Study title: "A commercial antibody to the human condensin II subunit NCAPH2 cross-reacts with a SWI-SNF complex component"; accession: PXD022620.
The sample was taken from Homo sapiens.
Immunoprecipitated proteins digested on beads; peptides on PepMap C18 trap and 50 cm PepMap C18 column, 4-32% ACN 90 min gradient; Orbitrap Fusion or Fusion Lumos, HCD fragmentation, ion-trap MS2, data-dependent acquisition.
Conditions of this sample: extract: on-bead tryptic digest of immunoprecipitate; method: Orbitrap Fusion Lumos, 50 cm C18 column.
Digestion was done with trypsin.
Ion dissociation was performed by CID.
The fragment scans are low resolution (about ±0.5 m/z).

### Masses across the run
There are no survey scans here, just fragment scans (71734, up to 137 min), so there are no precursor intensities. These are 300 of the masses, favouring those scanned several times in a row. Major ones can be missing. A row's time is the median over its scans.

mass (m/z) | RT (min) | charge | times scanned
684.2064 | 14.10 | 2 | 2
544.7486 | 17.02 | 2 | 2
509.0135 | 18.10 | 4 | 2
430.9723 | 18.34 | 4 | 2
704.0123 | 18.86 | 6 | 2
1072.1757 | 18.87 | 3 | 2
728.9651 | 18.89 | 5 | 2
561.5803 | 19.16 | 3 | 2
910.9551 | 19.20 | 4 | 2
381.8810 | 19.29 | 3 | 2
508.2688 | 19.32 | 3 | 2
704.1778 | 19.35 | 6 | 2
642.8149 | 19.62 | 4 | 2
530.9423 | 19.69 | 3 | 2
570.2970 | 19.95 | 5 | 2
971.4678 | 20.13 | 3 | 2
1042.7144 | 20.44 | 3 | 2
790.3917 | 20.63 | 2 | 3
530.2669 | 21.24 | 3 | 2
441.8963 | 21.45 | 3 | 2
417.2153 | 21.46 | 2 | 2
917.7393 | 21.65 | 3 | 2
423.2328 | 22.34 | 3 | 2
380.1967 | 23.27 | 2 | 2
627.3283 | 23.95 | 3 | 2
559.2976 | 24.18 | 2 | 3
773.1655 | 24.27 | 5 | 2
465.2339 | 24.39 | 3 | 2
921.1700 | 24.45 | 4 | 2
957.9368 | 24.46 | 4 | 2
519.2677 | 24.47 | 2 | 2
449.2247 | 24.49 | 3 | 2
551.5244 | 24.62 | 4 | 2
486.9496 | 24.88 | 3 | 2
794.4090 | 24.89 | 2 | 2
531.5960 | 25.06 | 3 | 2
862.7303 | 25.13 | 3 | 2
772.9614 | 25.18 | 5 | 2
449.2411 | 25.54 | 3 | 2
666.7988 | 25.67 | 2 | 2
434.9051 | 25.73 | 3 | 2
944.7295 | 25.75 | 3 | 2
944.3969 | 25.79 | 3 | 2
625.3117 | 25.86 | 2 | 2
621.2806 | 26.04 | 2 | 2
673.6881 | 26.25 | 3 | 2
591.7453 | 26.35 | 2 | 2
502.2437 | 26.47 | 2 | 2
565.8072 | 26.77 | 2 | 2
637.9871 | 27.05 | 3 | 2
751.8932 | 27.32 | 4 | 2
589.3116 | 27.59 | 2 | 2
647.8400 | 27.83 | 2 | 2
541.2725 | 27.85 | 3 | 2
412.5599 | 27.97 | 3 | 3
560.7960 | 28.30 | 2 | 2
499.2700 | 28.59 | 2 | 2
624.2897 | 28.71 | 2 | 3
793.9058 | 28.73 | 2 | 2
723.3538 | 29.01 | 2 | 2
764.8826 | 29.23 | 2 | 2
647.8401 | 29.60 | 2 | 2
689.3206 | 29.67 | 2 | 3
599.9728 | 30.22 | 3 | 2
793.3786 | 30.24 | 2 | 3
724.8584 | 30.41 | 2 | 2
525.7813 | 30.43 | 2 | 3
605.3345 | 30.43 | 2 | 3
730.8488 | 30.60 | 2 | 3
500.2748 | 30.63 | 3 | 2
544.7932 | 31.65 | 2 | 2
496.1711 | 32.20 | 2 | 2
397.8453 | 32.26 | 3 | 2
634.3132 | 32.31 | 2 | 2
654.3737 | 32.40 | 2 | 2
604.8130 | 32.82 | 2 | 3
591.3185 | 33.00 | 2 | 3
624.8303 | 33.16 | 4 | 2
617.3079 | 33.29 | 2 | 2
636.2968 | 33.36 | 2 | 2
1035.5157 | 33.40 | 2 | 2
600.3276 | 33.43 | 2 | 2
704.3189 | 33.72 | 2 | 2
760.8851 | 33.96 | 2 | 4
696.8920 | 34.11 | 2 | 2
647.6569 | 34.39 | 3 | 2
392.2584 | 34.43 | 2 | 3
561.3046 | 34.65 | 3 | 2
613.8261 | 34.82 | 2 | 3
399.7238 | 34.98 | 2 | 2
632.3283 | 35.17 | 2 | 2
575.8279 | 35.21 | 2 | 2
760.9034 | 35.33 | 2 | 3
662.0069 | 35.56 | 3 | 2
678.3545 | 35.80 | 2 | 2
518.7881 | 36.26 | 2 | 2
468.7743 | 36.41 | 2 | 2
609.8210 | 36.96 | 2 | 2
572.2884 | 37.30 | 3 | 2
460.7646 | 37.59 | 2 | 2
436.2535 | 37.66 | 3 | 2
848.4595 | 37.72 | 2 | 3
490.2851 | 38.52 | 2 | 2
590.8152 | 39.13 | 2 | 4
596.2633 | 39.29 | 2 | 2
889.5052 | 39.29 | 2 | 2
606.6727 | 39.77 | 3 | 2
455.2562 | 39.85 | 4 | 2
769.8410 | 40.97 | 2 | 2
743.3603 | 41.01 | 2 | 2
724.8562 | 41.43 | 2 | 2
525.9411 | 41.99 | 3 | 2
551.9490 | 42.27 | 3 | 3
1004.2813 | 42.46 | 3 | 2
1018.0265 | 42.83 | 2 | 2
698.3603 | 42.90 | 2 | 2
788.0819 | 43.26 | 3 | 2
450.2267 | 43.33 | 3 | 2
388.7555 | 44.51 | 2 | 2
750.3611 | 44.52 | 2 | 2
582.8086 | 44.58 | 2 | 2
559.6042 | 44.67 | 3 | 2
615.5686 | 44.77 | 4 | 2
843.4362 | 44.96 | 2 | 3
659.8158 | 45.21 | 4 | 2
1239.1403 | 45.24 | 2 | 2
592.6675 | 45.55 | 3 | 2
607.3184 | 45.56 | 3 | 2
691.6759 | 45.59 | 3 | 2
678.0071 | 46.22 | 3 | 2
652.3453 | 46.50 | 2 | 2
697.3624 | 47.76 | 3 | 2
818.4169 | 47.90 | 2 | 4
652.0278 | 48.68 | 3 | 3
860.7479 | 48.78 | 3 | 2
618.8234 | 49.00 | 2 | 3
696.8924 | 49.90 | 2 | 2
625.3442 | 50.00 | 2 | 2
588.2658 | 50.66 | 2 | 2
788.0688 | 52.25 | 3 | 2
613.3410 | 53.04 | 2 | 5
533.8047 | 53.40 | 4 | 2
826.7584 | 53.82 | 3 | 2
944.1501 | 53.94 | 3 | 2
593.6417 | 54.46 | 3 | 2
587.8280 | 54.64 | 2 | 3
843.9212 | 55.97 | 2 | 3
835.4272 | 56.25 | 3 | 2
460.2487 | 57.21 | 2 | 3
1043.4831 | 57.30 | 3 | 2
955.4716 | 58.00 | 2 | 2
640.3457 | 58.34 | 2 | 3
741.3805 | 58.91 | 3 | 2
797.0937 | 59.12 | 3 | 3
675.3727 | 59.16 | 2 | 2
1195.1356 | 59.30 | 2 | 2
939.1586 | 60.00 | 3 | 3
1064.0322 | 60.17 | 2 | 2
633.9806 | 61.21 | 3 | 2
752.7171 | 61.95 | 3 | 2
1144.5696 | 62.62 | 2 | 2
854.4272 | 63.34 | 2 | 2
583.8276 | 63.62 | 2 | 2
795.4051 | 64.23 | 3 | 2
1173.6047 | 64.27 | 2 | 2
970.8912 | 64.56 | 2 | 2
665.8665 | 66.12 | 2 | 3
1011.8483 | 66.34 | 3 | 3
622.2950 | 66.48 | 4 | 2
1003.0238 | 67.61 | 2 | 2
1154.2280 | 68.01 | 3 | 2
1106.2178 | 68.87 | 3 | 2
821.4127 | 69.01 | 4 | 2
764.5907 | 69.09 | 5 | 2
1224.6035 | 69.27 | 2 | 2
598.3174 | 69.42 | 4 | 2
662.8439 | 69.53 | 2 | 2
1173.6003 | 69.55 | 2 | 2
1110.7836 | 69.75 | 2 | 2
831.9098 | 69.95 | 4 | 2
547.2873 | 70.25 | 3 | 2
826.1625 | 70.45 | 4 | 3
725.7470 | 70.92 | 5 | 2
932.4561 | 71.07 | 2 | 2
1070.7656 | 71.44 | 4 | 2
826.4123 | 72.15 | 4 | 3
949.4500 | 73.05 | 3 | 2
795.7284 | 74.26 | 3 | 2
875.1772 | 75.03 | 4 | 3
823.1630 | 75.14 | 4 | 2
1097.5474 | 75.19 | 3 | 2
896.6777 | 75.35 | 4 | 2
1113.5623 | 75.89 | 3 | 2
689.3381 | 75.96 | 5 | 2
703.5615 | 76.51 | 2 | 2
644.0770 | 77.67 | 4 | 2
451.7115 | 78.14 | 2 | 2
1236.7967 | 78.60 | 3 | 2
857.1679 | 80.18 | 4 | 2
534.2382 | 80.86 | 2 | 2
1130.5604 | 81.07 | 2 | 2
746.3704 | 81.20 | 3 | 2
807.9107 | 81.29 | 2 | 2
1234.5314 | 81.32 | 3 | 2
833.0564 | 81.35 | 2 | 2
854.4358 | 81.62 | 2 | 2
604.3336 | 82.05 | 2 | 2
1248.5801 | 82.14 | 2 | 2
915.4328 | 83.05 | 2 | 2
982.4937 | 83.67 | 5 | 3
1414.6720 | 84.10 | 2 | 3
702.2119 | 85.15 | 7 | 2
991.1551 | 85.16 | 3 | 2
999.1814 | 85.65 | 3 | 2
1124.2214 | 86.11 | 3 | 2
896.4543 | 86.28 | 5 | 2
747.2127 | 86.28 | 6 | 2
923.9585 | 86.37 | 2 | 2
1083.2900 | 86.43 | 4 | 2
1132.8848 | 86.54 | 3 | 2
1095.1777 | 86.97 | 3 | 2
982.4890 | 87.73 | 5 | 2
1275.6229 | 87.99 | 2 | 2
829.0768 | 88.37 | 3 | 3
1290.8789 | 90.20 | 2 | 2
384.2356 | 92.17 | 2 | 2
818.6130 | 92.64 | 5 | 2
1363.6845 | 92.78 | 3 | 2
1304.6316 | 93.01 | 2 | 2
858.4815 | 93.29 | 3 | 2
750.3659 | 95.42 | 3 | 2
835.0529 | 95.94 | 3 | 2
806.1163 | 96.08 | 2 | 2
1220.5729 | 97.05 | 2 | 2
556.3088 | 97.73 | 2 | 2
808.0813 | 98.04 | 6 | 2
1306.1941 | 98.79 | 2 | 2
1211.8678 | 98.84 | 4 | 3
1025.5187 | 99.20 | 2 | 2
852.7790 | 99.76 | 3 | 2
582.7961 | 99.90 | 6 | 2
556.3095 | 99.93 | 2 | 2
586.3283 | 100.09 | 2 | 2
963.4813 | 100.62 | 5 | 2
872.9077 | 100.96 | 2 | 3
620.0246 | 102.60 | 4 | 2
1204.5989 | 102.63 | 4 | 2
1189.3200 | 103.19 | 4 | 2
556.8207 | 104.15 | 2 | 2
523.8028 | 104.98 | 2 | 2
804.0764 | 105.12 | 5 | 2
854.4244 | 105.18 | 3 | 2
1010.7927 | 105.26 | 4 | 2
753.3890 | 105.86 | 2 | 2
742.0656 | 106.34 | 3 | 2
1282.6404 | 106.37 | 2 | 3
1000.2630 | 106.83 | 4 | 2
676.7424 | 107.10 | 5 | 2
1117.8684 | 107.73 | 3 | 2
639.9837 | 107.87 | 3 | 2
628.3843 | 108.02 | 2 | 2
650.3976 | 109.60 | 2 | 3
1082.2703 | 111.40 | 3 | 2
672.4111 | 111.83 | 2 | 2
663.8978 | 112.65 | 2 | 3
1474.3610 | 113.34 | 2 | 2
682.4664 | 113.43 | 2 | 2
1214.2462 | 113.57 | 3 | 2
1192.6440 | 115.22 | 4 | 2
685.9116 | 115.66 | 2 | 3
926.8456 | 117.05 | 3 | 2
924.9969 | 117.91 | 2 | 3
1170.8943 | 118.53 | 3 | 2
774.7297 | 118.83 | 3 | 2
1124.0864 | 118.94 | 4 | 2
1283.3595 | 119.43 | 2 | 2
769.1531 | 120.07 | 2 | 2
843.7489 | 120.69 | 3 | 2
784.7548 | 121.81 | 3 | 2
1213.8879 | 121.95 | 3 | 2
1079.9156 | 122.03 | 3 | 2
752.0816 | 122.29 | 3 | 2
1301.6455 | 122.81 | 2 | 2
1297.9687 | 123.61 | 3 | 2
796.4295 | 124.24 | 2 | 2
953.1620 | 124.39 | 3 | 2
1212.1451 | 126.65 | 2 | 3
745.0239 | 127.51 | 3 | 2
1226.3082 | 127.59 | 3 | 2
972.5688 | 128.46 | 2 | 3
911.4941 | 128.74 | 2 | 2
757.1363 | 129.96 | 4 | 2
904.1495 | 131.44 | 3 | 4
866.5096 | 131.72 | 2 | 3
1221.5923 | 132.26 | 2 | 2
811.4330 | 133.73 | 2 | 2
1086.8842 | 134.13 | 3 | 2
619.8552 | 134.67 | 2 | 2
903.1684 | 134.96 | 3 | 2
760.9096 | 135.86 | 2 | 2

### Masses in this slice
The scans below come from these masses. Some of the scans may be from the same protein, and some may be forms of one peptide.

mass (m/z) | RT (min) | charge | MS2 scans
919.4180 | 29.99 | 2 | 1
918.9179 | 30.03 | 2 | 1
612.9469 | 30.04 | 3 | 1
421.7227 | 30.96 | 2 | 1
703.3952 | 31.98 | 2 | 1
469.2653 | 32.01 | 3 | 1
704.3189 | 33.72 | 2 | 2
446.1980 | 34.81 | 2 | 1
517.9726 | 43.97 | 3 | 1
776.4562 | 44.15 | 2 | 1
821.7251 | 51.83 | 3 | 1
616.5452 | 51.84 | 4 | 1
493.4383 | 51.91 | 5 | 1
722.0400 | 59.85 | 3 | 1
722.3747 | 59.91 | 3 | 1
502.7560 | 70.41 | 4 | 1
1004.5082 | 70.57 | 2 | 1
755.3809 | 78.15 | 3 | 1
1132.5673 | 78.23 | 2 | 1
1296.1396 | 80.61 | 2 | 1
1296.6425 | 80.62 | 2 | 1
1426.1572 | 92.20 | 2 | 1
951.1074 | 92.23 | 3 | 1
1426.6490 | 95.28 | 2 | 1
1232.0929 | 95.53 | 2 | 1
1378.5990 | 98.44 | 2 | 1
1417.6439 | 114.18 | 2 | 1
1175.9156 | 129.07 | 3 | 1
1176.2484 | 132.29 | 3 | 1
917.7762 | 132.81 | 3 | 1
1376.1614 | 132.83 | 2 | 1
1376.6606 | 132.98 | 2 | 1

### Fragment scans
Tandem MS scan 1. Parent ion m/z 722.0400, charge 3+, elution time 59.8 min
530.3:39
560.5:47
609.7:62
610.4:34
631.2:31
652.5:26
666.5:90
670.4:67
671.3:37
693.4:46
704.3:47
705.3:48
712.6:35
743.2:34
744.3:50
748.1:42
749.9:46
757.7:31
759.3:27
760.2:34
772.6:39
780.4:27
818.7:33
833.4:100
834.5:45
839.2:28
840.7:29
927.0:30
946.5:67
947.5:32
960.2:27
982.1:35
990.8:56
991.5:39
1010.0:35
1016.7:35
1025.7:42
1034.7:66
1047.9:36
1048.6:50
Putative peptide: RKGPSFADMEVLYWTHVK
How sure: strong
Annotated peaks: {"b10^2+": 560.5, "b11^2+": 609.7, "y5-H2O": 652.5, "b12^2+": 666.5, "y5": 670.4, "y5 isotope": 671.3, "b7": 744.3, "b13^2+": 748.1, "y6": 833.4, "y6 isotope": 834.5, "b14^2+": 840.7, "y7": 946.5, "y7 isotope": 947.5, "b16^2+": 960.2}

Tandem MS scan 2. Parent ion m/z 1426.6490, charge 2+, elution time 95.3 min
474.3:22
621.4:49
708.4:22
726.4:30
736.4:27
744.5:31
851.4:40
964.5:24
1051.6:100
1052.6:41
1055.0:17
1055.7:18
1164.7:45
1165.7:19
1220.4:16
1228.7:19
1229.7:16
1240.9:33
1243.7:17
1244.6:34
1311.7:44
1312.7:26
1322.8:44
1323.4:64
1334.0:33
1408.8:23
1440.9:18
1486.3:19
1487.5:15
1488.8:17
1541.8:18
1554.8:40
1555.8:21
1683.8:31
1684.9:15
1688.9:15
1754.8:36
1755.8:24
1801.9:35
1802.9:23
Putative peptide: AN(+0.98)GVASSGVPQEAENEFLSLDDFPDSR
How sure: moderate
Annotated peaks: {"y4": 474.3, "y5": 621.4, "b9-H2O": 726.4, "y6": 736.4, "b9": 744.5, "y7": 851.4, "y8": 964.5, "y9": 1051.6, "y9 isotope": 1052.6, "y18^2+": 1055.0, "y10": 1164.7, "y10 isotope": 1165.7, "y22^2+": 1220.4, "y11": 1311.7, "y11 isotope": 1312.7, "y25^2+": 1334.0, "y12": 1440.9, "b16": 1541.8, "y13": 1554.8, "y13 isotope": 1555.8, "y14": 1683.8, "y14 isotope": 1684.9, "b17": 1688.9, "y15": 1754.8, "y15 isotope": 1755.8, "b18": 1801.9, "b18 isotope": 1802.9}

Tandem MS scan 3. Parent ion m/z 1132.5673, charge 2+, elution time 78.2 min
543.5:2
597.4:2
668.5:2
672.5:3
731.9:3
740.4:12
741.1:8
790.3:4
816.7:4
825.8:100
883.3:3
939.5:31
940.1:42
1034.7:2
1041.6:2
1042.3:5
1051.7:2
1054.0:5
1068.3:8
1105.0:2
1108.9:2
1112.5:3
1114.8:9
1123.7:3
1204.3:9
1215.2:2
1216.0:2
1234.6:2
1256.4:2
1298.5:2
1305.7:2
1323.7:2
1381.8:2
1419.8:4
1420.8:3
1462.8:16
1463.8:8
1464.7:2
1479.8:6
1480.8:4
Putative peptide: EAADLDAVPMSLSYEELVRR
How sure: very strong
Annotated peaks: {"y4": 543.5, "b6-H2O": 597.4, "b7-H2O": 668.5, "y5": 672.5, "y12^2+": 740.4, "y14^2+": 825.8, "y15^2+": 883.3, "y16^2+": 939.5, "y8-NH3": 1034.7, "y8": 1051.7, "y19^2+": 1068.3, "precursor-H2O^2+": 1123.7, "y10-NH3": 1234.6, "y12-NH3": 1462.8, "y12": 1479.8, "y12 isotope": 1480.8}

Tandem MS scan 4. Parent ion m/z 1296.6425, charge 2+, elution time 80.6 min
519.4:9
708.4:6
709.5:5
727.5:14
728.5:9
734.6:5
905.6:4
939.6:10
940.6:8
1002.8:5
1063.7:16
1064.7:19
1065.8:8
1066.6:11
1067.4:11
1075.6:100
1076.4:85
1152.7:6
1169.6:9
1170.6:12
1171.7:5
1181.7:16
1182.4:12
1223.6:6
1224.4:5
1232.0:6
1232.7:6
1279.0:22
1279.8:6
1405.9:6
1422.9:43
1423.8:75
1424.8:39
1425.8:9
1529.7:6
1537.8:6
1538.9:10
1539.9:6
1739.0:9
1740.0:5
Putative peptide: ETPDPWQ(+0.98)SLDPFDSLESKPFKK
How sure: strong
Next best: ETPDPWQSLDPFDSLESKPFKK via the M+1 peak, very weak
Annotated peaks (best match): {"y4": 519.4, "b6-H2O": 708.4, "y6": 734.6, "y9": 1063.7, "y18-H2O^2+": 1066.6, "y18^2+": 1075.6, "b10-H2O": 1152.7, "b10": 1170.6, "b10 isotope": 1171.7, "y20^2+": 1181.7, "y12-NH3": 1405.9, "y12": 1422.9, "b13": 1529.7, "y13": 1537.8}

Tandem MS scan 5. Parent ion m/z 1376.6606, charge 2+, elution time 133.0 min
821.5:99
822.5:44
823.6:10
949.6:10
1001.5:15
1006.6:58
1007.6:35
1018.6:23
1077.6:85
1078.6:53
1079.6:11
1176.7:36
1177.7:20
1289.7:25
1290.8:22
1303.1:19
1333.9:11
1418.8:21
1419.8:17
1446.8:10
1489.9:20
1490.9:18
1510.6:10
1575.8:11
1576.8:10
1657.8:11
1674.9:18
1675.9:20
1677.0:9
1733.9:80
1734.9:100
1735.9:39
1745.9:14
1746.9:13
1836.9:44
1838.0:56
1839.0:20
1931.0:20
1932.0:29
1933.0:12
Putative peptide: FPQLNEWCPFAELVAGQPAFEVCR via the M+1 peak
How sure: strong
Annotated peaks: {"y7": 821.5, "y7 isotope": 822.5, "y8": 949.6, "b8-NH3": 1001.5, "y9": 1006.6, "y9 isotope": 1007.6, "b8": 1018.6, "y10": 1077.6, "y10 isotope": 1078.6, "y11": 1176.7, "y11 isotope": 1177.7, "y12": 1289.7, "y12 isotope": 1290.8, "y13": 1418.8, "y13 isotope": 1419.8, "y14": 1489.9, "y14 isotope": 1490.9, "b13": 1575.8, "b13 isotope": 1576.8, "b14-NH3": 1657.8, "b14": 1674.9, "b14 isotope": 1675.9, "y16": 1733.9, "y16 isotope": 1734.9, "b15": 1745.9, "b15 isotope": 1746.9, "y17": 1836.9, "y17 isotope": 1838.0, "b17": 1931.0, "b17 isotope": 1932.0}

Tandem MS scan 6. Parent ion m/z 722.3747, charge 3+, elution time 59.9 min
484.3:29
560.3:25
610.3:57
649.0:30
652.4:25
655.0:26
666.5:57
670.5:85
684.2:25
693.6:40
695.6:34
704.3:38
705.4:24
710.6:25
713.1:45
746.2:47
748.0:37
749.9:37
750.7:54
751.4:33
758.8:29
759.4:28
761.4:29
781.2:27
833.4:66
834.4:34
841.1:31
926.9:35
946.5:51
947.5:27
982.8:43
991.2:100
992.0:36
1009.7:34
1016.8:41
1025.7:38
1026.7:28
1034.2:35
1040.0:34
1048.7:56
Putative peptide: RKGPSFADMEVLYWTHVK via the M+1 peak
How sure: strong
Annotated peaks: {"y4": 484.3, "b10^2+": 560.3, "b11^2+": 610.3, "y5-H2O": 652.4, "b12^2+": 666.5, "y5": 670.5, "y12^2+": 746.2, "b13^2+": 748.0, "y6": 833.4, "y6 isotope": 834.4, "b14^2+": 841.1, "y7": 946.5, "y7 isotope": 947.5, "b17^2+": 1009.7}

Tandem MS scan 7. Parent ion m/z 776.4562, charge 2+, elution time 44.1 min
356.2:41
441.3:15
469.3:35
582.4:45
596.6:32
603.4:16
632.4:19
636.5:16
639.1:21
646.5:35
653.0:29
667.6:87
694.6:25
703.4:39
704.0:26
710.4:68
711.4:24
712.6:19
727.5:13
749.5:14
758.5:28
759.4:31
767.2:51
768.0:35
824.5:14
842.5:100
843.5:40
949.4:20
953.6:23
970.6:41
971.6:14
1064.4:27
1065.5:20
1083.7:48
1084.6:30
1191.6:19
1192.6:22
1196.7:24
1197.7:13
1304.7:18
Putative peptide: FAHLLQPIRDLTK
How sure: very strong
Annotated peaks: {"b3": 356.2, "a4": 441.3, "b4": 469.3, "b5": 582.4, "b10^2+": 596.6, "y5": 632.4, "b11^2+": 653.0, "y11^2+": 667.6, "y12^2+ or b12^2+": 703.4, "b6": 710.4, "b6 isotope": 711.4, "y6-H2O": 727.5, "precursor-H2O^2+": 767.2, "y7-H2O": 824.5, "y7": 842.5, "y7 isotope": 843.5, "y8-NH3": 953.6, "y8": 970.6, "y8 isotope": 971.6, "y9": 1083.7, "y9 isotope": 1084.6, "b10": 1191.6, "y10": 1196.7, "y10 isotope": 1197.7, "b11": 1304.7}

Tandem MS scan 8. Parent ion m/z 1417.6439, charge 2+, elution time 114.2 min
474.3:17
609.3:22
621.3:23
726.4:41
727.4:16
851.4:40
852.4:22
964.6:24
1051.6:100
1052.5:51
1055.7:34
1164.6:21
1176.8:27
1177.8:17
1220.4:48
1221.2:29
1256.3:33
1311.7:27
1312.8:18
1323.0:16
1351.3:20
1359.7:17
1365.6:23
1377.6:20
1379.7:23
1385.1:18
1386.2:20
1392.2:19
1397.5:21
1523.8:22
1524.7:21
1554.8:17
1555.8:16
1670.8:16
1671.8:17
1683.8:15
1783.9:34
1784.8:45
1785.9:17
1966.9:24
Putative peptide: AN(-17.03)GVASSGVPQEAENEFLSLDDFPDSR
How sure: very weak
Annotated peaks: {"y4": 474.3, "b8-H2O": 609.3, "y5": 621.3, "b9": 726.4, "b9 isotope": 727.4, "y7": 851.4, "y7 isotope": 852.4, "y8": 964.6, "y9": 1051.6, "y9 isotope": 1052.5, "y10": 1164.6, "y21^2+": 1176.8, "y22^2+": 1220.4, "y11": 1311.7, "y11 isotope": 1312.8, "b15-NH3": 1377.6, "b16": 1523.8, "b16 isotope": 1524.7, "y13": 1554.8, "y13 isotope": 1555.8, "b17": 1670.8, "b17 isotope": 1671.8, "y14": 1683.8, "b18": 1783.9, "b18 isotope": 1784.8, "b20-NH3": 1966.9}

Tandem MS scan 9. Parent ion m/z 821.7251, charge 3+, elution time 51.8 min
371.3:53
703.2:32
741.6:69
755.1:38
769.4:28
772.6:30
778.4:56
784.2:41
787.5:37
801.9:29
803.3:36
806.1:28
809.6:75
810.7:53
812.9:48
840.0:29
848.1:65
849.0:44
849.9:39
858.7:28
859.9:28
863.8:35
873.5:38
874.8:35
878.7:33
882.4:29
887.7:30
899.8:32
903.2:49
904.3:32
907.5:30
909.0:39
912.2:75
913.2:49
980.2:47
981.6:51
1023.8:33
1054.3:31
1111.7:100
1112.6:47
Putative peptide: LQDFHQWYLAAYADHADSRR
How sure: strong
Annotated peaks: {"y17^3+": 703.2, "y6 or y18^3+": 741.6, "y13^2+": 755.1, "b6": 769.4, "y19^3+": 784.2, "y14^2+": 848.1, "y15^2+": 912.2, "b17^2+": 1023.8, "y17^2+": 1054.3, "y18^2+": 1111.7}

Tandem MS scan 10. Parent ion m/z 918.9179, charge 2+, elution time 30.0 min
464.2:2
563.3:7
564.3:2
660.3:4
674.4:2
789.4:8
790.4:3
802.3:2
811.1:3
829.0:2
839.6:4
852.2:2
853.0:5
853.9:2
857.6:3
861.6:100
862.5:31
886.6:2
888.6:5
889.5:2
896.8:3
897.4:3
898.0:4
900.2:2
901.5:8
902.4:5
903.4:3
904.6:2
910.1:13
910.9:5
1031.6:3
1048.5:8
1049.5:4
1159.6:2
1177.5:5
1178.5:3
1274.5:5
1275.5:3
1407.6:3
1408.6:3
Putative peptide: DTGRTEEQPMEVSVCR
How sure: strong
Annotated peaks: {"y4": 464.2, "y5": 563.3, "y5 isotope": 564.3, "b6": 660.3, "y6-H2O": 674.4, "b7": 789.4, "b7 isotope": 790.4, "y15^2+": 861.6, "precursor-H2O^2+": 910.1, "y9": 1048.5, "y9 isotope": 1049.5, "y10-H2O": 1159.6, "y10": 1177.5, "y10 isotope": 1178.5, "b11": 1274.5, "b11 isotope": 1275.5, "y12": 1407.6, "y12 isotope": 1408.6}

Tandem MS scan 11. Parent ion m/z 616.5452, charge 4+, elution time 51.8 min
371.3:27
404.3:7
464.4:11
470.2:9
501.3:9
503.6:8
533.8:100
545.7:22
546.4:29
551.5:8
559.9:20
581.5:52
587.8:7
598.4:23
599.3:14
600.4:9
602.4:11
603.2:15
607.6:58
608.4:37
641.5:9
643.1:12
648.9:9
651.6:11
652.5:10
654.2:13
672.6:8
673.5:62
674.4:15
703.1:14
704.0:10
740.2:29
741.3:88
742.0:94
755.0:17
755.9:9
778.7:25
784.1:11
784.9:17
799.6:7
Putative peptide: LQDFHQWYLAAYADHADSRR
How sure: very strong
Annotated peaks: {"y6^2+": 371.3, "y8^2+": 464.4, "y10^2+": 581.5, "y16^3+": 654.2, "y12^2+": 673.5, "y6": 741.3, "y13^2+": 755.0}

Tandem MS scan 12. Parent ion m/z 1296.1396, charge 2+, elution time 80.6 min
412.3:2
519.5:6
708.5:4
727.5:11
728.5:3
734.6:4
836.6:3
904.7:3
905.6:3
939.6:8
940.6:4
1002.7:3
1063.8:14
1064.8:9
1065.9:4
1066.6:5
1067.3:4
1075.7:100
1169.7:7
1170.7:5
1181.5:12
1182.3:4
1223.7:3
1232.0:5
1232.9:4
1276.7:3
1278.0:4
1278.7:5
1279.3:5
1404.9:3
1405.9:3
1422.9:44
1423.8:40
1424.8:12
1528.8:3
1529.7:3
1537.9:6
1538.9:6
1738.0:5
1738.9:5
Compared with scan 4, the neutral mass is about 1.01 Da lighter. Shared peaks include scan 4's y4, y6, y9, y12, y13 and y20^2+.
Putative peptide: ETPDPWQSLDPFDSLESKPFKK
How sure: strong
Annotated peaks: {"y4": 519.5, "b6-H2O": 708.5, "y6": 734.6, "b7-H2O": 836.6, "y9": 1063.8, "y9 isotope": 1064.8, "b10": 1169.7, "b10 isotope": 1170.7, "y20^2+": 1181.5, "y12-H2O": 1404.9, "y12": 1422.9, "y12 isotope": 1423.8, "b13": 1528.8, "b13 isotope": 1529.7, "y13": 1537.9, "y13 isotope": 1538.9, "y15": 1738.0, "y15 isotope": 1738.9}

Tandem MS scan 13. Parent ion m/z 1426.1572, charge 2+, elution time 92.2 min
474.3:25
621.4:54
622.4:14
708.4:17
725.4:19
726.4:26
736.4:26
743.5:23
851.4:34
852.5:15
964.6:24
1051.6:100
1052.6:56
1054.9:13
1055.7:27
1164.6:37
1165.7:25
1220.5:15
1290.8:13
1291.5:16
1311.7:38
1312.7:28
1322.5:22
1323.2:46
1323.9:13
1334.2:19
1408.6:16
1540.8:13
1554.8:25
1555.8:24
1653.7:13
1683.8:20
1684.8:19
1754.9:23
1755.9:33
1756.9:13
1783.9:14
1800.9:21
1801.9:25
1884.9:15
Putative peptide: ANGVASSGVPQEAENEFLSLDDFPDSR
How sure: very strong
Annotated peaks: {"y4": 474.3, "y5": 621.4, "y5 isotope": 622.4, "b9-H2O": 725.4, "b9-NH3": 726.4, "y6": 736.4, "b9": 743.5, "y7": 851.4, "y7 isotope": 852.5, "y8": 964.6, "y9": 1051.6, "y9 isotope": 1052.6, "y18^2+": 1054.9, "y10": 1164.6, "y10 isotope": 1165.7, "y22^2+": 1220.5, "y11": 1311.7, "y11 isotope": 1312.7, "b16": 1540.8, "y13": 1554.8, "y13 isotope": 1555.8, "y14": 1683.8, "y14 isotope": 1684.8, "y15": 1754.9, "b18-NH3": 1783.9, "b18": 1800.9, "b18 isotope": 1801.9}

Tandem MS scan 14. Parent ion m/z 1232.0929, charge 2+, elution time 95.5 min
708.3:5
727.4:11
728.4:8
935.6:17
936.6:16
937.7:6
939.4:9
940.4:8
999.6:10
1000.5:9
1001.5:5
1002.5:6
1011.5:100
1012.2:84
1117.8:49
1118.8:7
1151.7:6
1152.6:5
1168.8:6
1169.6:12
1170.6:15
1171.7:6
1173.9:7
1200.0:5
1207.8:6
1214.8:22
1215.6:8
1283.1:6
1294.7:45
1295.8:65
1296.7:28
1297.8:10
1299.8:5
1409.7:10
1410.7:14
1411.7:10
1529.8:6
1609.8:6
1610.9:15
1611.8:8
Relative to scan 12, the neutral mass is about 128.09 Da lighter. Shared peaks include that scan's b10. Shifted by that mass: scan 12's y9 to 935.6 (y8 here), y12 to 1294.7 (y11 here), y13 to 1409.7 (y12 here), y15 to 1609.8 (y14 here).
Putative peptide: ETPDPWQSLDPFDSLESKPFK
How sure: strong
Annotated peaks: {"b6-H2O": 708.3, "y8": 935.6, "y17^2+": 1011.5, "b10-H2O": 1151.7, "b10": 1169.6, "y11": 1294.7, "y12": 1409.7, "y14": 1609.8}

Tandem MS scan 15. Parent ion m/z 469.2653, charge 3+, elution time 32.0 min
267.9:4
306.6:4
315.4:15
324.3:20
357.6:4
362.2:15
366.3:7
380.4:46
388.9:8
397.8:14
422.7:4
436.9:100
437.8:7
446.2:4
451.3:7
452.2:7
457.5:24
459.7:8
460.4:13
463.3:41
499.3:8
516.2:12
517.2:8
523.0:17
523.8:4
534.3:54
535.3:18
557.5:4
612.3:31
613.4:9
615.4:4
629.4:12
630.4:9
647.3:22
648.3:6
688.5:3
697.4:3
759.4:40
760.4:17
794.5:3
Putative peptide: RNVELFIATSQK
How sure: very strong
Annotated peaks: {"y6-H2O^2+": 315.4, "y6^2+": 324.3, "y3": 362.2, "b6^2+": 380.4, "y7^2+": 397.8, "b7^2+": 436.9, "y4-NH3": 446.2, "y4": 463.3, "b4": 499.3, "y5-H2O": 516.2, "b9^2+": 523.0, "y5": 534.3, "y5 isotope": 535.3, "b5": 612.3, "b5 isotope": 613.4, "y6-H2O": 629.4, "y6": 647.3, "y6 isotope": 648.3, "b6": 759.4, "b6 isotope": 760.4, "y7": 794.5}

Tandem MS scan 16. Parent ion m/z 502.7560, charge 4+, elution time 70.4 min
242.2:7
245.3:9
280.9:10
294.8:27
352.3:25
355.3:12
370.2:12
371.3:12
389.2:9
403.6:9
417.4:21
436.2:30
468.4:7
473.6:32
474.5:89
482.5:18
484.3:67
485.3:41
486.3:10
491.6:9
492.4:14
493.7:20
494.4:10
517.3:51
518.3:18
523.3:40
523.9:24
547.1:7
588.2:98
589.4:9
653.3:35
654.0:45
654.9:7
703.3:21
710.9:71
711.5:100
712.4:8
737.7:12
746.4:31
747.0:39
Putative peptide: KGPSFADMEVLYWTHVK
How sure: very strong
Annotated peaks: {"b6^2+": 294.8, "b7^2+ or b4-H2O": 352.3, "b4": 370.2, "y6^2+ or b8^2+": 417.4, "y10^3+": 436.2, "y11-H2O^3+": 468.4, "y11^3+": 474.5, "b9^2+": 482.5, "y4": 484.3, "b5": 517.3, "b5 isotope": 518.3, "y8^2+": 523.3, "y13^3+": 547.1, "y10^2+": 653.3, "b7": 703.3, "y11^2+": 710.9, "y12^2+": 746.4}

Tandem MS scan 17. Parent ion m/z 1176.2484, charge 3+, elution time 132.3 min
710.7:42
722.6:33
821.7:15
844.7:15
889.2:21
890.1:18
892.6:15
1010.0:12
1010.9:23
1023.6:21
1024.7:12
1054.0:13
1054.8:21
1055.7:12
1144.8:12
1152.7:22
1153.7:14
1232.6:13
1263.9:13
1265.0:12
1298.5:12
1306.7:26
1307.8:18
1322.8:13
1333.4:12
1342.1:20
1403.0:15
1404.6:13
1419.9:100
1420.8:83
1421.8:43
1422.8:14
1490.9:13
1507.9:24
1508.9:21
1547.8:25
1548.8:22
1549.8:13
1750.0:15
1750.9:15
Putative peptide: SMLASLQLANDYTVEITQQPGLEMAVDTMSLR via the M+1 peak
How sure: weak
Next best: SMLASLQLAN(+0.98)DYTVEITQQPGLEMAVDTMSLR, very weak
Annotated peaks (best match): {"y13^2+": 710.7, "y6": 722.6, "y7": 821.7, "b8": 844.7, "y16^2+": 889.2, "y8": 892.6, "y18^2+": 1010.0, "y9": 1023.6, "y9 isotope": 1024.7, "b19^2+": 1054.0, "b11": 1144.8, "y10": 1152.7, "y10 isotope": 1153.7, "y12": 1322.8, "y24^2+": 1342.1, "b26^2+": 1403.0, "y13": 1419.9, "y13 isotope": 1420.8, "b14-NH3": 1490.9, "b14": 1507.9, "b14 isotope": 1508.9, "y14": 1547.8, "y14 isotope": 1548.8, "b16": 1750.0, "b16 isotope": 1750.9}

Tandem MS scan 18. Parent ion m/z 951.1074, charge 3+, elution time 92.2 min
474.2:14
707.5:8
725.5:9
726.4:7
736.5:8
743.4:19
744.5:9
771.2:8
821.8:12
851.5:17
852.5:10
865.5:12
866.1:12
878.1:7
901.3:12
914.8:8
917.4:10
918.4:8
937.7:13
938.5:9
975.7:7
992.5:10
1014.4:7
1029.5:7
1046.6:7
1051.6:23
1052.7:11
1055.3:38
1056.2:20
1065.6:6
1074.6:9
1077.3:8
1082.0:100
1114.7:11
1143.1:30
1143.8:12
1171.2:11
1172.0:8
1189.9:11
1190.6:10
The same neutral mass as scan 13, at another charge and at about the same time. The peaks in common include that scan's b9, y4, y6, y7, y9 and y18^2+.
Putative peptide: ANGVASSGVPQEAENEFLSLDDFPDSR
How sure: weak
Annotated peaks: {"y4": 474.2, "b9-H2O": 725.5, "y6": 736.5, "b9": 743.4, "b9 isotope": 744.5, "b16^2+": 771.2, "y7": 851.5, "y7 isotope": 852.5, "y15^2+": 878.1, "b18^2+": 901.3, "y9": 1051.6, "y9 isotope": 1052.7, "y18^2+": 1055.3, "b23^2+": 1189.9}

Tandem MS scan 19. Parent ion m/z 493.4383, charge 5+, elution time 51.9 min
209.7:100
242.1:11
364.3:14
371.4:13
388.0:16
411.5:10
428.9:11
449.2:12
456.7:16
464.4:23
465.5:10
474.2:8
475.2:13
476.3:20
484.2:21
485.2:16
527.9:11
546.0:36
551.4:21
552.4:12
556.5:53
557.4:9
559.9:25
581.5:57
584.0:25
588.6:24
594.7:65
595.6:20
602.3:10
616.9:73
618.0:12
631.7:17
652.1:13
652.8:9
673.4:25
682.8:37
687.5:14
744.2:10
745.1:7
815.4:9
Same neutral mass as scan 11, in a different charge state and at about the same time. Recurring here: that scan's y6^2+, y8^2+, y10^2+ and y12^2+.
Putative peptide: LQDFHQWYLAAYADHADSRR
How sure: strong
Annotated peaks: {"y3^2+": 209.7, "b2": 242.1, "y6^2+": 371.4, "y10^3+": 388.0, "y7^2+": 428.9, "y8^2+": 464.4, "a4": 476.3, "y9^2+": 546.0, "y10^2+": 581.5, "y11^2+": 616.9, "b10^2+": 652.1, "y12^2+": 673.4, "b17^3+": 682.8, "b11^2+": 687.5}

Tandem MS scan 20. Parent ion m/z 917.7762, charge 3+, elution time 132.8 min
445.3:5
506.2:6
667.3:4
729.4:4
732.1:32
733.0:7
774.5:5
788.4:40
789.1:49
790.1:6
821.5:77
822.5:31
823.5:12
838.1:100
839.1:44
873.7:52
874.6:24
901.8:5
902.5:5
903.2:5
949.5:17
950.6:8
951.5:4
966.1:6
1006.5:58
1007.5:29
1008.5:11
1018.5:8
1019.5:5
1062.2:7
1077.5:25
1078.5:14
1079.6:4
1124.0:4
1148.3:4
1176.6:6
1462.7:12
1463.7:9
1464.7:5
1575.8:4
Putative peptide: FPQLNEWCPFAELVAGQPAFEVCR
How sure: strong
Annotated peaks: {"y4": 506.2, "b11^2+": 667.3, "b6": 729.4, "b12^2+": 732.1, "b13^2+": 788.4, "y7": 821.5, "y7 isotope": 822.5, "b14^2+": 838.1, "b15^2+": 873.7, "y8": 949.5, "y8 isotope": 950.6, "b17^2+": 966.1, "y9": 1006.5, "y9 isotope": 1007.5, "b8": 1018.5, "b8 isotope": 1019.5, "y10": 1077.5, "y10 isotope": 1078.5, "y11": 1176.6, "b12": 1462.7, "b12 isotope": 1463.7, "b13": 1575.8}

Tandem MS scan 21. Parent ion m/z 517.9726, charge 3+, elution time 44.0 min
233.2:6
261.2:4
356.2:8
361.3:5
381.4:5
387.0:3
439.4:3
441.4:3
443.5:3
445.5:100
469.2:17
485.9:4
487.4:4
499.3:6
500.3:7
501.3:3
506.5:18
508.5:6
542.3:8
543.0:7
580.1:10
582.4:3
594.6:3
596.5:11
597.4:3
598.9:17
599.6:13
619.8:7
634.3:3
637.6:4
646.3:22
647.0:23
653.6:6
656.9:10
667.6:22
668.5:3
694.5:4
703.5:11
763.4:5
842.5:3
The same neutral mass as scan 7, at another charge and at about the same time. Recurring here: scan 7's b3, b5, b10^2+, y7 and y11^2+.
Putative peptide: FAHLLQPIRDLTK
How sure: very strong
Annotated peaks: {"b3": 356.2, "y3": 361.3, "y11^3+": 445.5, "b4 or y12^3+": 469.2, "y8^2+": 485.9, "y9^2+": 542.3, "b5": 582.4, "b10^2+": 596.5, "y10^2+": 598.9, "y11^2+": 667.6, "y7": 842.5}

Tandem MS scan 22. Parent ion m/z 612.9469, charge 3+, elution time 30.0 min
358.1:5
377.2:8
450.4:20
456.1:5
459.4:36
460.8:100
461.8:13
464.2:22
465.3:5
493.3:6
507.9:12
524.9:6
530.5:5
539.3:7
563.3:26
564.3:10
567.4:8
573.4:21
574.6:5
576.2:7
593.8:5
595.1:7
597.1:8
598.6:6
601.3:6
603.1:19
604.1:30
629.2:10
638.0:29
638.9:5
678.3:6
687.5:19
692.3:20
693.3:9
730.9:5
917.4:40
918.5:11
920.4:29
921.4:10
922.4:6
Putative peptide: DTGRTEEQPMEVSVCR
How sure: strong
Annotated peaks: {"y3": 377.2, "b8-H2O^2+": 450.4, "b8^2+": 459.4, "y8^2+": 460.8, "y4": 464.2, "y4 isotope": 465.3, "b9^2+": 507.9, "y9^2+": 524.9, "y5": 563.3, "y5 isotope": 564.3, "b10^2+": 573.4, "b11^2+": 638.0, "b12-H2O^2+": 678.3, "b12^2+": 687.5, "y6": 692.3, "y6 isotope": 693.3, "b13^2+": 730.9, "b8": 917.4, "b8 isotope": 918.5, "y8": 920.4, "y8 isotope": 921.4}

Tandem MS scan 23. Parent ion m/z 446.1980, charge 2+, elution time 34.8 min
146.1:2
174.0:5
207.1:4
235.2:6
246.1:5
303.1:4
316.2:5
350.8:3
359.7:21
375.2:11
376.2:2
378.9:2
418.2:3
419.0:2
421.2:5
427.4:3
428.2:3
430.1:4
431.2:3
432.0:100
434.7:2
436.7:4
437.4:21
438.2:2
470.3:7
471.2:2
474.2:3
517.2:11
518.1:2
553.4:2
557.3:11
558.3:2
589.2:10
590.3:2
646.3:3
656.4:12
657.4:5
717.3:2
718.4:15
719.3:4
Putative peptide: (+42.01)-MEDVEAR
How sure: very strong
Annotated peaks: {"b1": 174.0, "y2": 246.1, "b2": 303.1, "y6^2+": 359.7, "y3": 375.2, "y3 isotope": 376.2, "b3": 418.2, "precursor-H2O^2+": 437.4, "y4": 474.2, "b4": 517.2, "b4 isotope": 518.1, "y5": 589.2, "y5 isotope": 590.3, "b5": 646.3, "b6": 717.3, "y6": 718.4, "y6 isotope": 719.3}

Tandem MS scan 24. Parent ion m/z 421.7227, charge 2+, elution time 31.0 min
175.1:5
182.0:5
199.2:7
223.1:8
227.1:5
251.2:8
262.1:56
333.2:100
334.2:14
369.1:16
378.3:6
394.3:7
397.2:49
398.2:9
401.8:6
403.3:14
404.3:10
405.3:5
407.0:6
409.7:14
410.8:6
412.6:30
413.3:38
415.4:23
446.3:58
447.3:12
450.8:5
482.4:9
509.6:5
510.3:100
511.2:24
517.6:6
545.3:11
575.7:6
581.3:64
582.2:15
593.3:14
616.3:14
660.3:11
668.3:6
Putative peptide: (-17.03)-QGEVLASR
How sure: very strong
Annotated peaks: {"y1": 175.1, "y2": 262.1, "y3": 333.2, "a4": 369.1, "b4": 397.2, "b4 isotope": 398.2, "precursor-H2O^2+": 412.6, "y4": 446.3, "y4 isotope": 447.3, "b5": 510.3, "b5 isotope": 511.2, "y5": 545.3, "b6": 581.3, "b6 isotope": 582.2, "b7": 668.3}

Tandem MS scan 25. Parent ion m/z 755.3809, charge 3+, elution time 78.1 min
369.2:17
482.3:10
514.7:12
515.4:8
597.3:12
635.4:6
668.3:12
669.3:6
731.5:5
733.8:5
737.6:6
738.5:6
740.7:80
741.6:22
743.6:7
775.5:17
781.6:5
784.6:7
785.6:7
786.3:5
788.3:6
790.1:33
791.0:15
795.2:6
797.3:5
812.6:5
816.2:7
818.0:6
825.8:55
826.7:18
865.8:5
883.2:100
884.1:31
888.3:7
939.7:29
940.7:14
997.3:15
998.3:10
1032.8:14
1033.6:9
Same neutral mass as scan 3, in a different charge state and at about the same time. The peaks in common include that scan's y12^2+, y14^2+, y15^2+ and y16^2+.
Putative peptide: EAADLDAVPMSLSYEELVRR
How sure: strong
Annotated peaks: {"b4-H2O": 369.2, "b5-H2O": 482.3, "b6-H2O": 597.3, "b7-H2O": 668.3, "b7-H2O isotope": 669.3, "y12-H2O^2+": 731.5, "y12^2+": 740.7, "y13^2+": 790.1, "y14^2+": 825.8, "y15^2+": 883.2, "y16^2+": 939.7, "y17^2+": 997.3, "y18^2+": 1032.8}

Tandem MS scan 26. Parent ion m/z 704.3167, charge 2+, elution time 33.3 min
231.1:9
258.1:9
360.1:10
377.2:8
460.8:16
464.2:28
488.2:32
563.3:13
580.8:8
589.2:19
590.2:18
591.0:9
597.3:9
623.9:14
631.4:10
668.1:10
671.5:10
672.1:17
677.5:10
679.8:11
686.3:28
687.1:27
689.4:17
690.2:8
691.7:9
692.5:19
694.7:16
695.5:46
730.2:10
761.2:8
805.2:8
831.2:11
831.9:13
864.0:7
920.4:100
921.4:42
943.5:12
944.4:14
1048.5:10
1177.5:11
Against scan 22, this peptide measures about 429.20 Da lighter. Recurring here: that scan's y3, y4, y5, y8 and y8^2+. Moved by the same mass: scan 22's b8 to 488.2 (b4 here).
Putative peptide: TEEQPMEVSVCR
How sure: strong
Annotated peaks: {"b2": 231.1, "b3": 360.1, "y3": 377.2, "y8^2+": 460.8, "y4": 464.2, "b4": 488.2, "y5": 563.3, "y10^2+": 589.2, "precursor-H2O^2+": 695.5, "y8": 920.4, "y8 isotope": 921.4, "b8": 944.4, "y9": 1048.5, "y10": 1177.5}

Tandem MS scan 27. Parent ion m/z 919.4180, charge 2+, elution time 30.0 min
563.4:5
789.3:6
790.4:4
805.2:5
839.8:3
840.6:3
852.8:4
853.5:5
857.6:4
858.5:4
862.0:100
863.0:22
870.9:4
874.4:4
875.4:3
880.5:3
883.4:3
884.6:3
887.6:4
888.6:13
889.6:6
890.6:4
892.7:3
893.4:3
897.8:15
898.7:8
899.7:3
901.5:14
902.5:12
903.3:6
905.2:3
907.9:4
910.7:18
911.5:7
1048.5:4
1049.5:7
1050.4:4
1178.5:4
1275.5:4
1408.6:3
Against scan 10, the neutral mass is about 1.00 Da heavier. Shared peaks include that scan's b7, y5 and y15^2+.
Putative peptide: DTGRTEEQ[+0.9840]PMEVSVCR
How sure: weak
Next best: DTGRTEEQPMEVSVCR via the M+1 peak, very weak
Annotated peaks (best match): {"y5": 563.4, "b7": 789.3, "y15^2+": 862.0, "precursor-H2O^2+": 910.7, "y9": 1049.5, "y9 isotope": 1050.4, "y10": 1178.5, "b11": 1275.5, "y12": 1408.6}

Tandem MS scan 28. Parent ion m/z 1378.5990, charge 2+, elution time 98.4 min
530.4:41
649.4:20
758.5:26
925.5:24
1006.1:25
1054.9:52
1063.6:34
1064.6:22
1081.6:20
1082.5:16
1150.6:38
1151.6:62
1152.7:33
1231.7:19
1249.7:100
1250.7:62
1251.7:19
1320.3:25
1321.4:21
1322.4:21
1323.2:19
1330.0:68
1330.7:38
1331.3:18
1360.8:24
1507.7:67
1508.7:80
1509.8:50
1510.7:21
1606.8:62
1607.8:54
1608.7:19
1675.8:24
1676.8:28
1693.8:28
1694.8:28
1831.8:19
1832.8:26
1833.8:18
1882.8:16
Putative peptide: GAFMLEPEGMSPMEPAGVS(+79.97)PMPGTQK
How sure: strong
Annotated peaks: {"y5": 530.4, "b6": 649.4, "y7": 758.5, "y8": 925.5, "y20^2+": 1054.9, "b10": 1063.6, "y10": 1081.6, "y10 isotope": 1082.5, "b11": 1150.6, "y12-H3PO4": 1151.6, "y12-H2O": 1231.7, "y12": 1249.7, "y12 isotope": 1250.7, "precursor-H3PO4^2+": 1330.0, "y13-H2O or b13-H2O": 1360.8, "b14": 1507.7, "y15-H3PO4": 1508.7, "y14": 1509.8, "y14 isotope": 1510.7, "y15": 1606.8, "y15 isotope": 1607.8, "b16": 1675.8, "y16-NH3": 1676.8, "y16": 1693.8, "y16 isotope": 1694.8, "b18": 1831.8, "b18 isotope": 1832.8}

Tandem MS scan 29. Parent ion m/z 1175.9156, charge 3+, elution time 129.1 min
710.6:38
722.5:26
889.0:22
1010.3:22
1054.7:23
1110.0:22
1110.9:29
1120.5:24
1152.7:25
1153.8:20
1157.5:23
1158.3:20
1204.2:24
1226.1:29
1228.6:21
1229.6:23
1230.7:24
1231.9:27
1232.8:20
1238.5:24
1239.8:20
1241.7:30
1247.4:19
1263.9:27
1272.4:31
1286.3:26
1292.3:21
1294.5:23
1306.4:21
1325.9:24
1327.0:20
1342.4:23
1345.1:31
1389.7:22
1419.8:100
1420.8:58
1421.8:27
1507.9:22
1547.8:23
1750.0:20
Putative peptide: SMLASLQLANDYTVEITQQPGLEMAVDTMSLR
How sure: strong
Annotated peaks: {"y13^2+": 710.6, "y6": 722.5, "y16^2+": 889.0, "y18^2+": 1010.3, "y20^2+": 1110.0, "y10": 1152.7, "y10 isotope": 1153.8, "y23^2+": 1306.4, "y13": 1419.8, "y13 isotope": 1420.8, "b14": 1507.9, "y14": 1547.8, "b16": 1750.0}

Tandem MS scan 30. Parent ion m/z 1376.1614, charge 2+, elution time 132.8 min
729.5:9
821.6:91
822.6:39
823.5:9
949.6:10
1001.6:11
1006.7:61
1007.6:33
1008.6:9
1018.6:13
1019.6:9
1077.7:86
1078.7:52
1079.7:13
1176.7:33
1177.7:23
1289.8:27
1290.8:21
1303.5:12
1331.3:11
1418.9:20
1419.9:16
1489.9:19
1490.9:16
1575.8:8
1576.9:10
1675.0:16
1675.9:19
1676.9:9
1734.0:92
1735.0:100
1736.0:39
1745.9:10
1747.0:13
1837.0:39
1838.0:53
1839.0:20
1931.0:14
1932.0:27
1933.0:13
The same neutral mass as scan 20, at another charge and at about the same time. Recurring here: that scan's b6, b8, b13, y7, y8, y9, y10 and y11.
Putative peptide: FPQLNEWCPFAELVAGQPAFEVCR
How sure: strong
Annotated peaks: {"b6": 729.5, "y7": 821.6, "y7 isotope": 822.6, "y8": 949.6, "b8-NH3": 1001.6, "y9": 1006.7, "y9 isotope": 1007.6, "b8": 1018.6, "b8 isotope": 1019.6, "y10": 1077.7, "y10 isotope": 1078.7, "y11": 1176.7, "y11 isotope": 1177.7, "y12": 1289.8, "y12 isotope": 1290.8, "y13": 1418.9, "y13 isotope": 1419.9, "y14": 1489.9, "y14 isotope": 1490.9, "b13": 1575.8, "b14": 1675.0, "b14 isotope": 1675.9, "y16": 1734.0, "y16 isotope": 1735.0, "b15": 1745.9, "b15 isotope": 1747.0, "y17": 1837.0, "y17 isotope": 1838.0, "b17": 1931.0}

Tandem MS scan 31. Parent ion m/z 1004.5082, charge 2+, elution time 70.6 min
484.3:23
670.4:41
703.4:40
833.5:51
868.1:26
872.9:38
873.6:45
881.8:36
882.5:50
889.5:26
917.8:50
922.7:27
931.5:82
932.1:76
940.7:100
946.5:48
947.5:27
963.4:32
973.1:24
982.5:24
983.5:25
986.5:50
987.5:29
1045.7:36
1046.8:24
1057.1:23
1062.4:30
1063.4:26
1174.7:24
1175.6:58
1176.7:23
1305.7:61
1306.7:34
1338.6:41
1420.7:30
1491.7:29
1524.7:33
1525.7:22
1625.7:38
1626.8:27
Against scan 1, this peptide measures about 156.10 Da lighter. Shared peaks include that scan's y5, y6 and y7.
Putative peptide: KGPSFADMEVLYWTHVK
How sure: very strong
Annotated peaks: {"y4": 484.3, "y5": 670.4, "b7": 703.4, "y6": 833.5, "b16^2+ or y16-H2O^2+": 931.5, "y16^2+": 940.7, "y7": 946.5, "y7 isotope": 947.5, "b9": 963.4, "y8": 1045.7, "y8 isotope": 1046.8, "b10": 1062.4, "y9": 1174.7, "b11": 1175.6, "b11 isotope": 1176.7, "y10": 1305.7, "y10 isotope": 1306.7, "b12": 1338.6, "y11": 1420.7, "y12": 1491.7, "b13": 1524.7, "b13 isotope": 1525.7, "b14": 1625.7, "b14 isotope": 1626.8}

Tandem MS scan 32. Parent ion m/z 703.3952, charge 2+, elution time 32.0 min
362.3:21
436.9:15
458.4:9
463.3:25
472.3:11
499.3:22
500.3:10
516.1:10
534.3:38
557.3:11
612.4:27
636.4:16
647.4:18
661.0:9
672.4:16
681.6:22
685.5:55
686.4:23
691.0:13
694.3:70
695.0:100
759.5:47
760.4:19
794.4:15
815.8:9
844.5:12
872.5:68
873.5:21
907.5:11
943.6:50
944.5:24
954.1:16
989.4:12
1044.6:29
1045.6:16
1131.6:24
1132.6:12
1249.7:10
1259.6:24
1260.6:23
Same neutral mass as scan 15, in a different charge state and at about the same time. Shared peaks include scan 15's b5, b6, b7^2+, y3, y4, y5, y6 and y7.
Putative peptide: RNVELFIATSQK
How sure: very strong
Annotated peaks: {"y3": 362.3, "b7^2+": 436.9, "y4": 463.3, "b8^2+": 472.3, "b4": 499.3, "b4 isotope": 500.3, "y5": 534.3, "b5": 612.4, "y6": 647.4, "precursor-H2O^2+": 694.3, "b6": 759.5, "b6 isotope": 760.4, "y7": 794.4, "a7": 844.5, "b7": 872.5, "b7 isotope": 873.5, "y8": 907.5, "b8": 943.6, "b8 isotope": 944.5, "b9": 1044.6, "b9 isotope": 1045.6, "b10": 1131.6, "b10 isotope": 1132.6, "y11": 1249.7, "b11": 1259.6, "b11 isotope": 1260.6}

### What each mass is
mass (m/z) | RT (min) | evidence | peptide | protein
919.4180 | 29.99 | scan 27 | DTGRTEEQ[+0.9840]PMEVSVCR (uncertain) | NCAPH2, if the peptide is right
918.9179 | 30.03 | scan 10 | DTGRTEEQPMEVSVCR | NCAPH2
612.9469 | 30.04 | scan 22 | DTGRTEEQPMEVSVCR | NCAPH2
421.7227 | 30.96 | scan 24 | (-17.03)-QGEVLASR | NCAPH2
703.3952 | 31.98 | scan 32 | RNVELFIATSQK | NCAPH2
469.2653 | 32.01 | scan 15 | RNVELFIATSQK | NCAPH2
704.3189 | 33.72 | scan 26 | TEEQPMEVSVCR | NCAPH2
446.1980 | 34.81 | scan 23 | (+42.01)-MEDVEAR | NCAPH2
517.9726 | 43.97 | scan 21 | FAHLLQPIRDLTK | NCAPH2
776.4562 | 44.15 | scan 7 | FAHLLQPIRDLTK | NCAPH2
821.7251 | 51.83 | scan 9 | LQDFHQWYLAAYADHADSRR | NCAPH2
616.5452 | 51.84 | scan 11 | LQDFHQWYLAAYADHADSRR | NCAPH2
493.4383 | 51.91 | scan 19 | LQDFHQWYLAAYADHADSRR | NCAPH2
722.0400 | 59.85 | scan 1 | RKGPSFADMEVLYWTHVK | NCAPH2
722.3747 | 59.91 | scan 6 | RKGPSFADMEVLYWTHVK via the M+1 peak | NCAPH2
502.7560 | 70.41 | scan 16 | KGPSFADMEVLYWTHVK | NCAPH2
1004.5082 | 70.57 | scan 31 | KGPSFADMEVLYWTHVK | NCAPH2
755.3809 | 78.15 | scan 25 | EAADLDAVPMSLSYEELVRR | NCAPH2
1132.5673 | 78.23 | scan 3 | EAADLDAVPMSLSYEELVRR | NCAPH2
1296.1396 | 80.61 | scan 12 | ETPDPWQSLDPFDSLESKPFKK | NCAPH2
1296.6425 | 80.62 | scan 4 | ETPDPWQ(+0.98)SLDPFDSLESKPFKK | NCAPH2
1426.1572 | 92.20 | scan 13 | ANGVASSGVPQEAENEFLSLDDFPDSR | NCAPH2
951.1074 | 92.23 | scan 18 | ANGVASSGVPQEAENEFLSLDDFPDSR (uncertain) | NCAPH2, if the peptide is right
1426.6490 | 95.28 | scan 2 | AN(+0.98)GVASSGVPQEAENEFLSLDDFPDSR (uncertain) | NCAPH2, if the peptide is right
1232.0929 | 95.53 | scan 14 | ETPDPWQSLDPFDSLESKPFK | NCAPH2
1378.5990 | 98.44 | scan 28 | GAFMLEPEGMSPMEPAGVS(+79.97)PMPGTQK | NCAPH2
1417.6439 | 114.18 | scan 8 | AN(-17.03)GVASSGVPQEAENEFLSLDDFPDSR (only a guess) | NCAPH2, if the peptide is right
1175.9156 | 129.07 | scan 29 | SMLASLQLANDYTVEITQQPGLEMAVDTMSLR | NCAPH2
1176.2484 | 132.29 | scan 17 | SMLASLQLANDYTVEITQQPGLEMAVDTMSLR via the M+1 peak (uncertain) | NCAPH2, if the peptide is right
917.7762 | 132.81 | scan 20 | FPQLNEWCPFAELVAGQPAFEVCR | NCAPH2
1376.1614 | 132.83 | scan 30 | FPQLNEWCPFAELVAGQPAFEVCR | NCAPH2
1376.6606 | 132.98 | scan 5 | FPQLNEWCPFAELVAGQPAFEVCR via the M+1 peak | NCAPH2

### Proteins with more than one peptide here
- Scans 1, 3, 4, 5, 6, 7, 9, 10, 11, 12, 13, 14, 15, 16, 19, 20, 21, 22, 23, 24, 25, 26, 28, 29, 30, 31 and 32: 16 peptides of Condensin-2 complex subunit H2 (NCAPH2, Q6IBW4). These scans cover residues 1-20, 102-128, 169-176, 190-231, 312-333, 359-378, 381-398, 454-484 and 528-583 of its 605 residues. Scans 2, 8, 17, 18 and 27 may belong here too.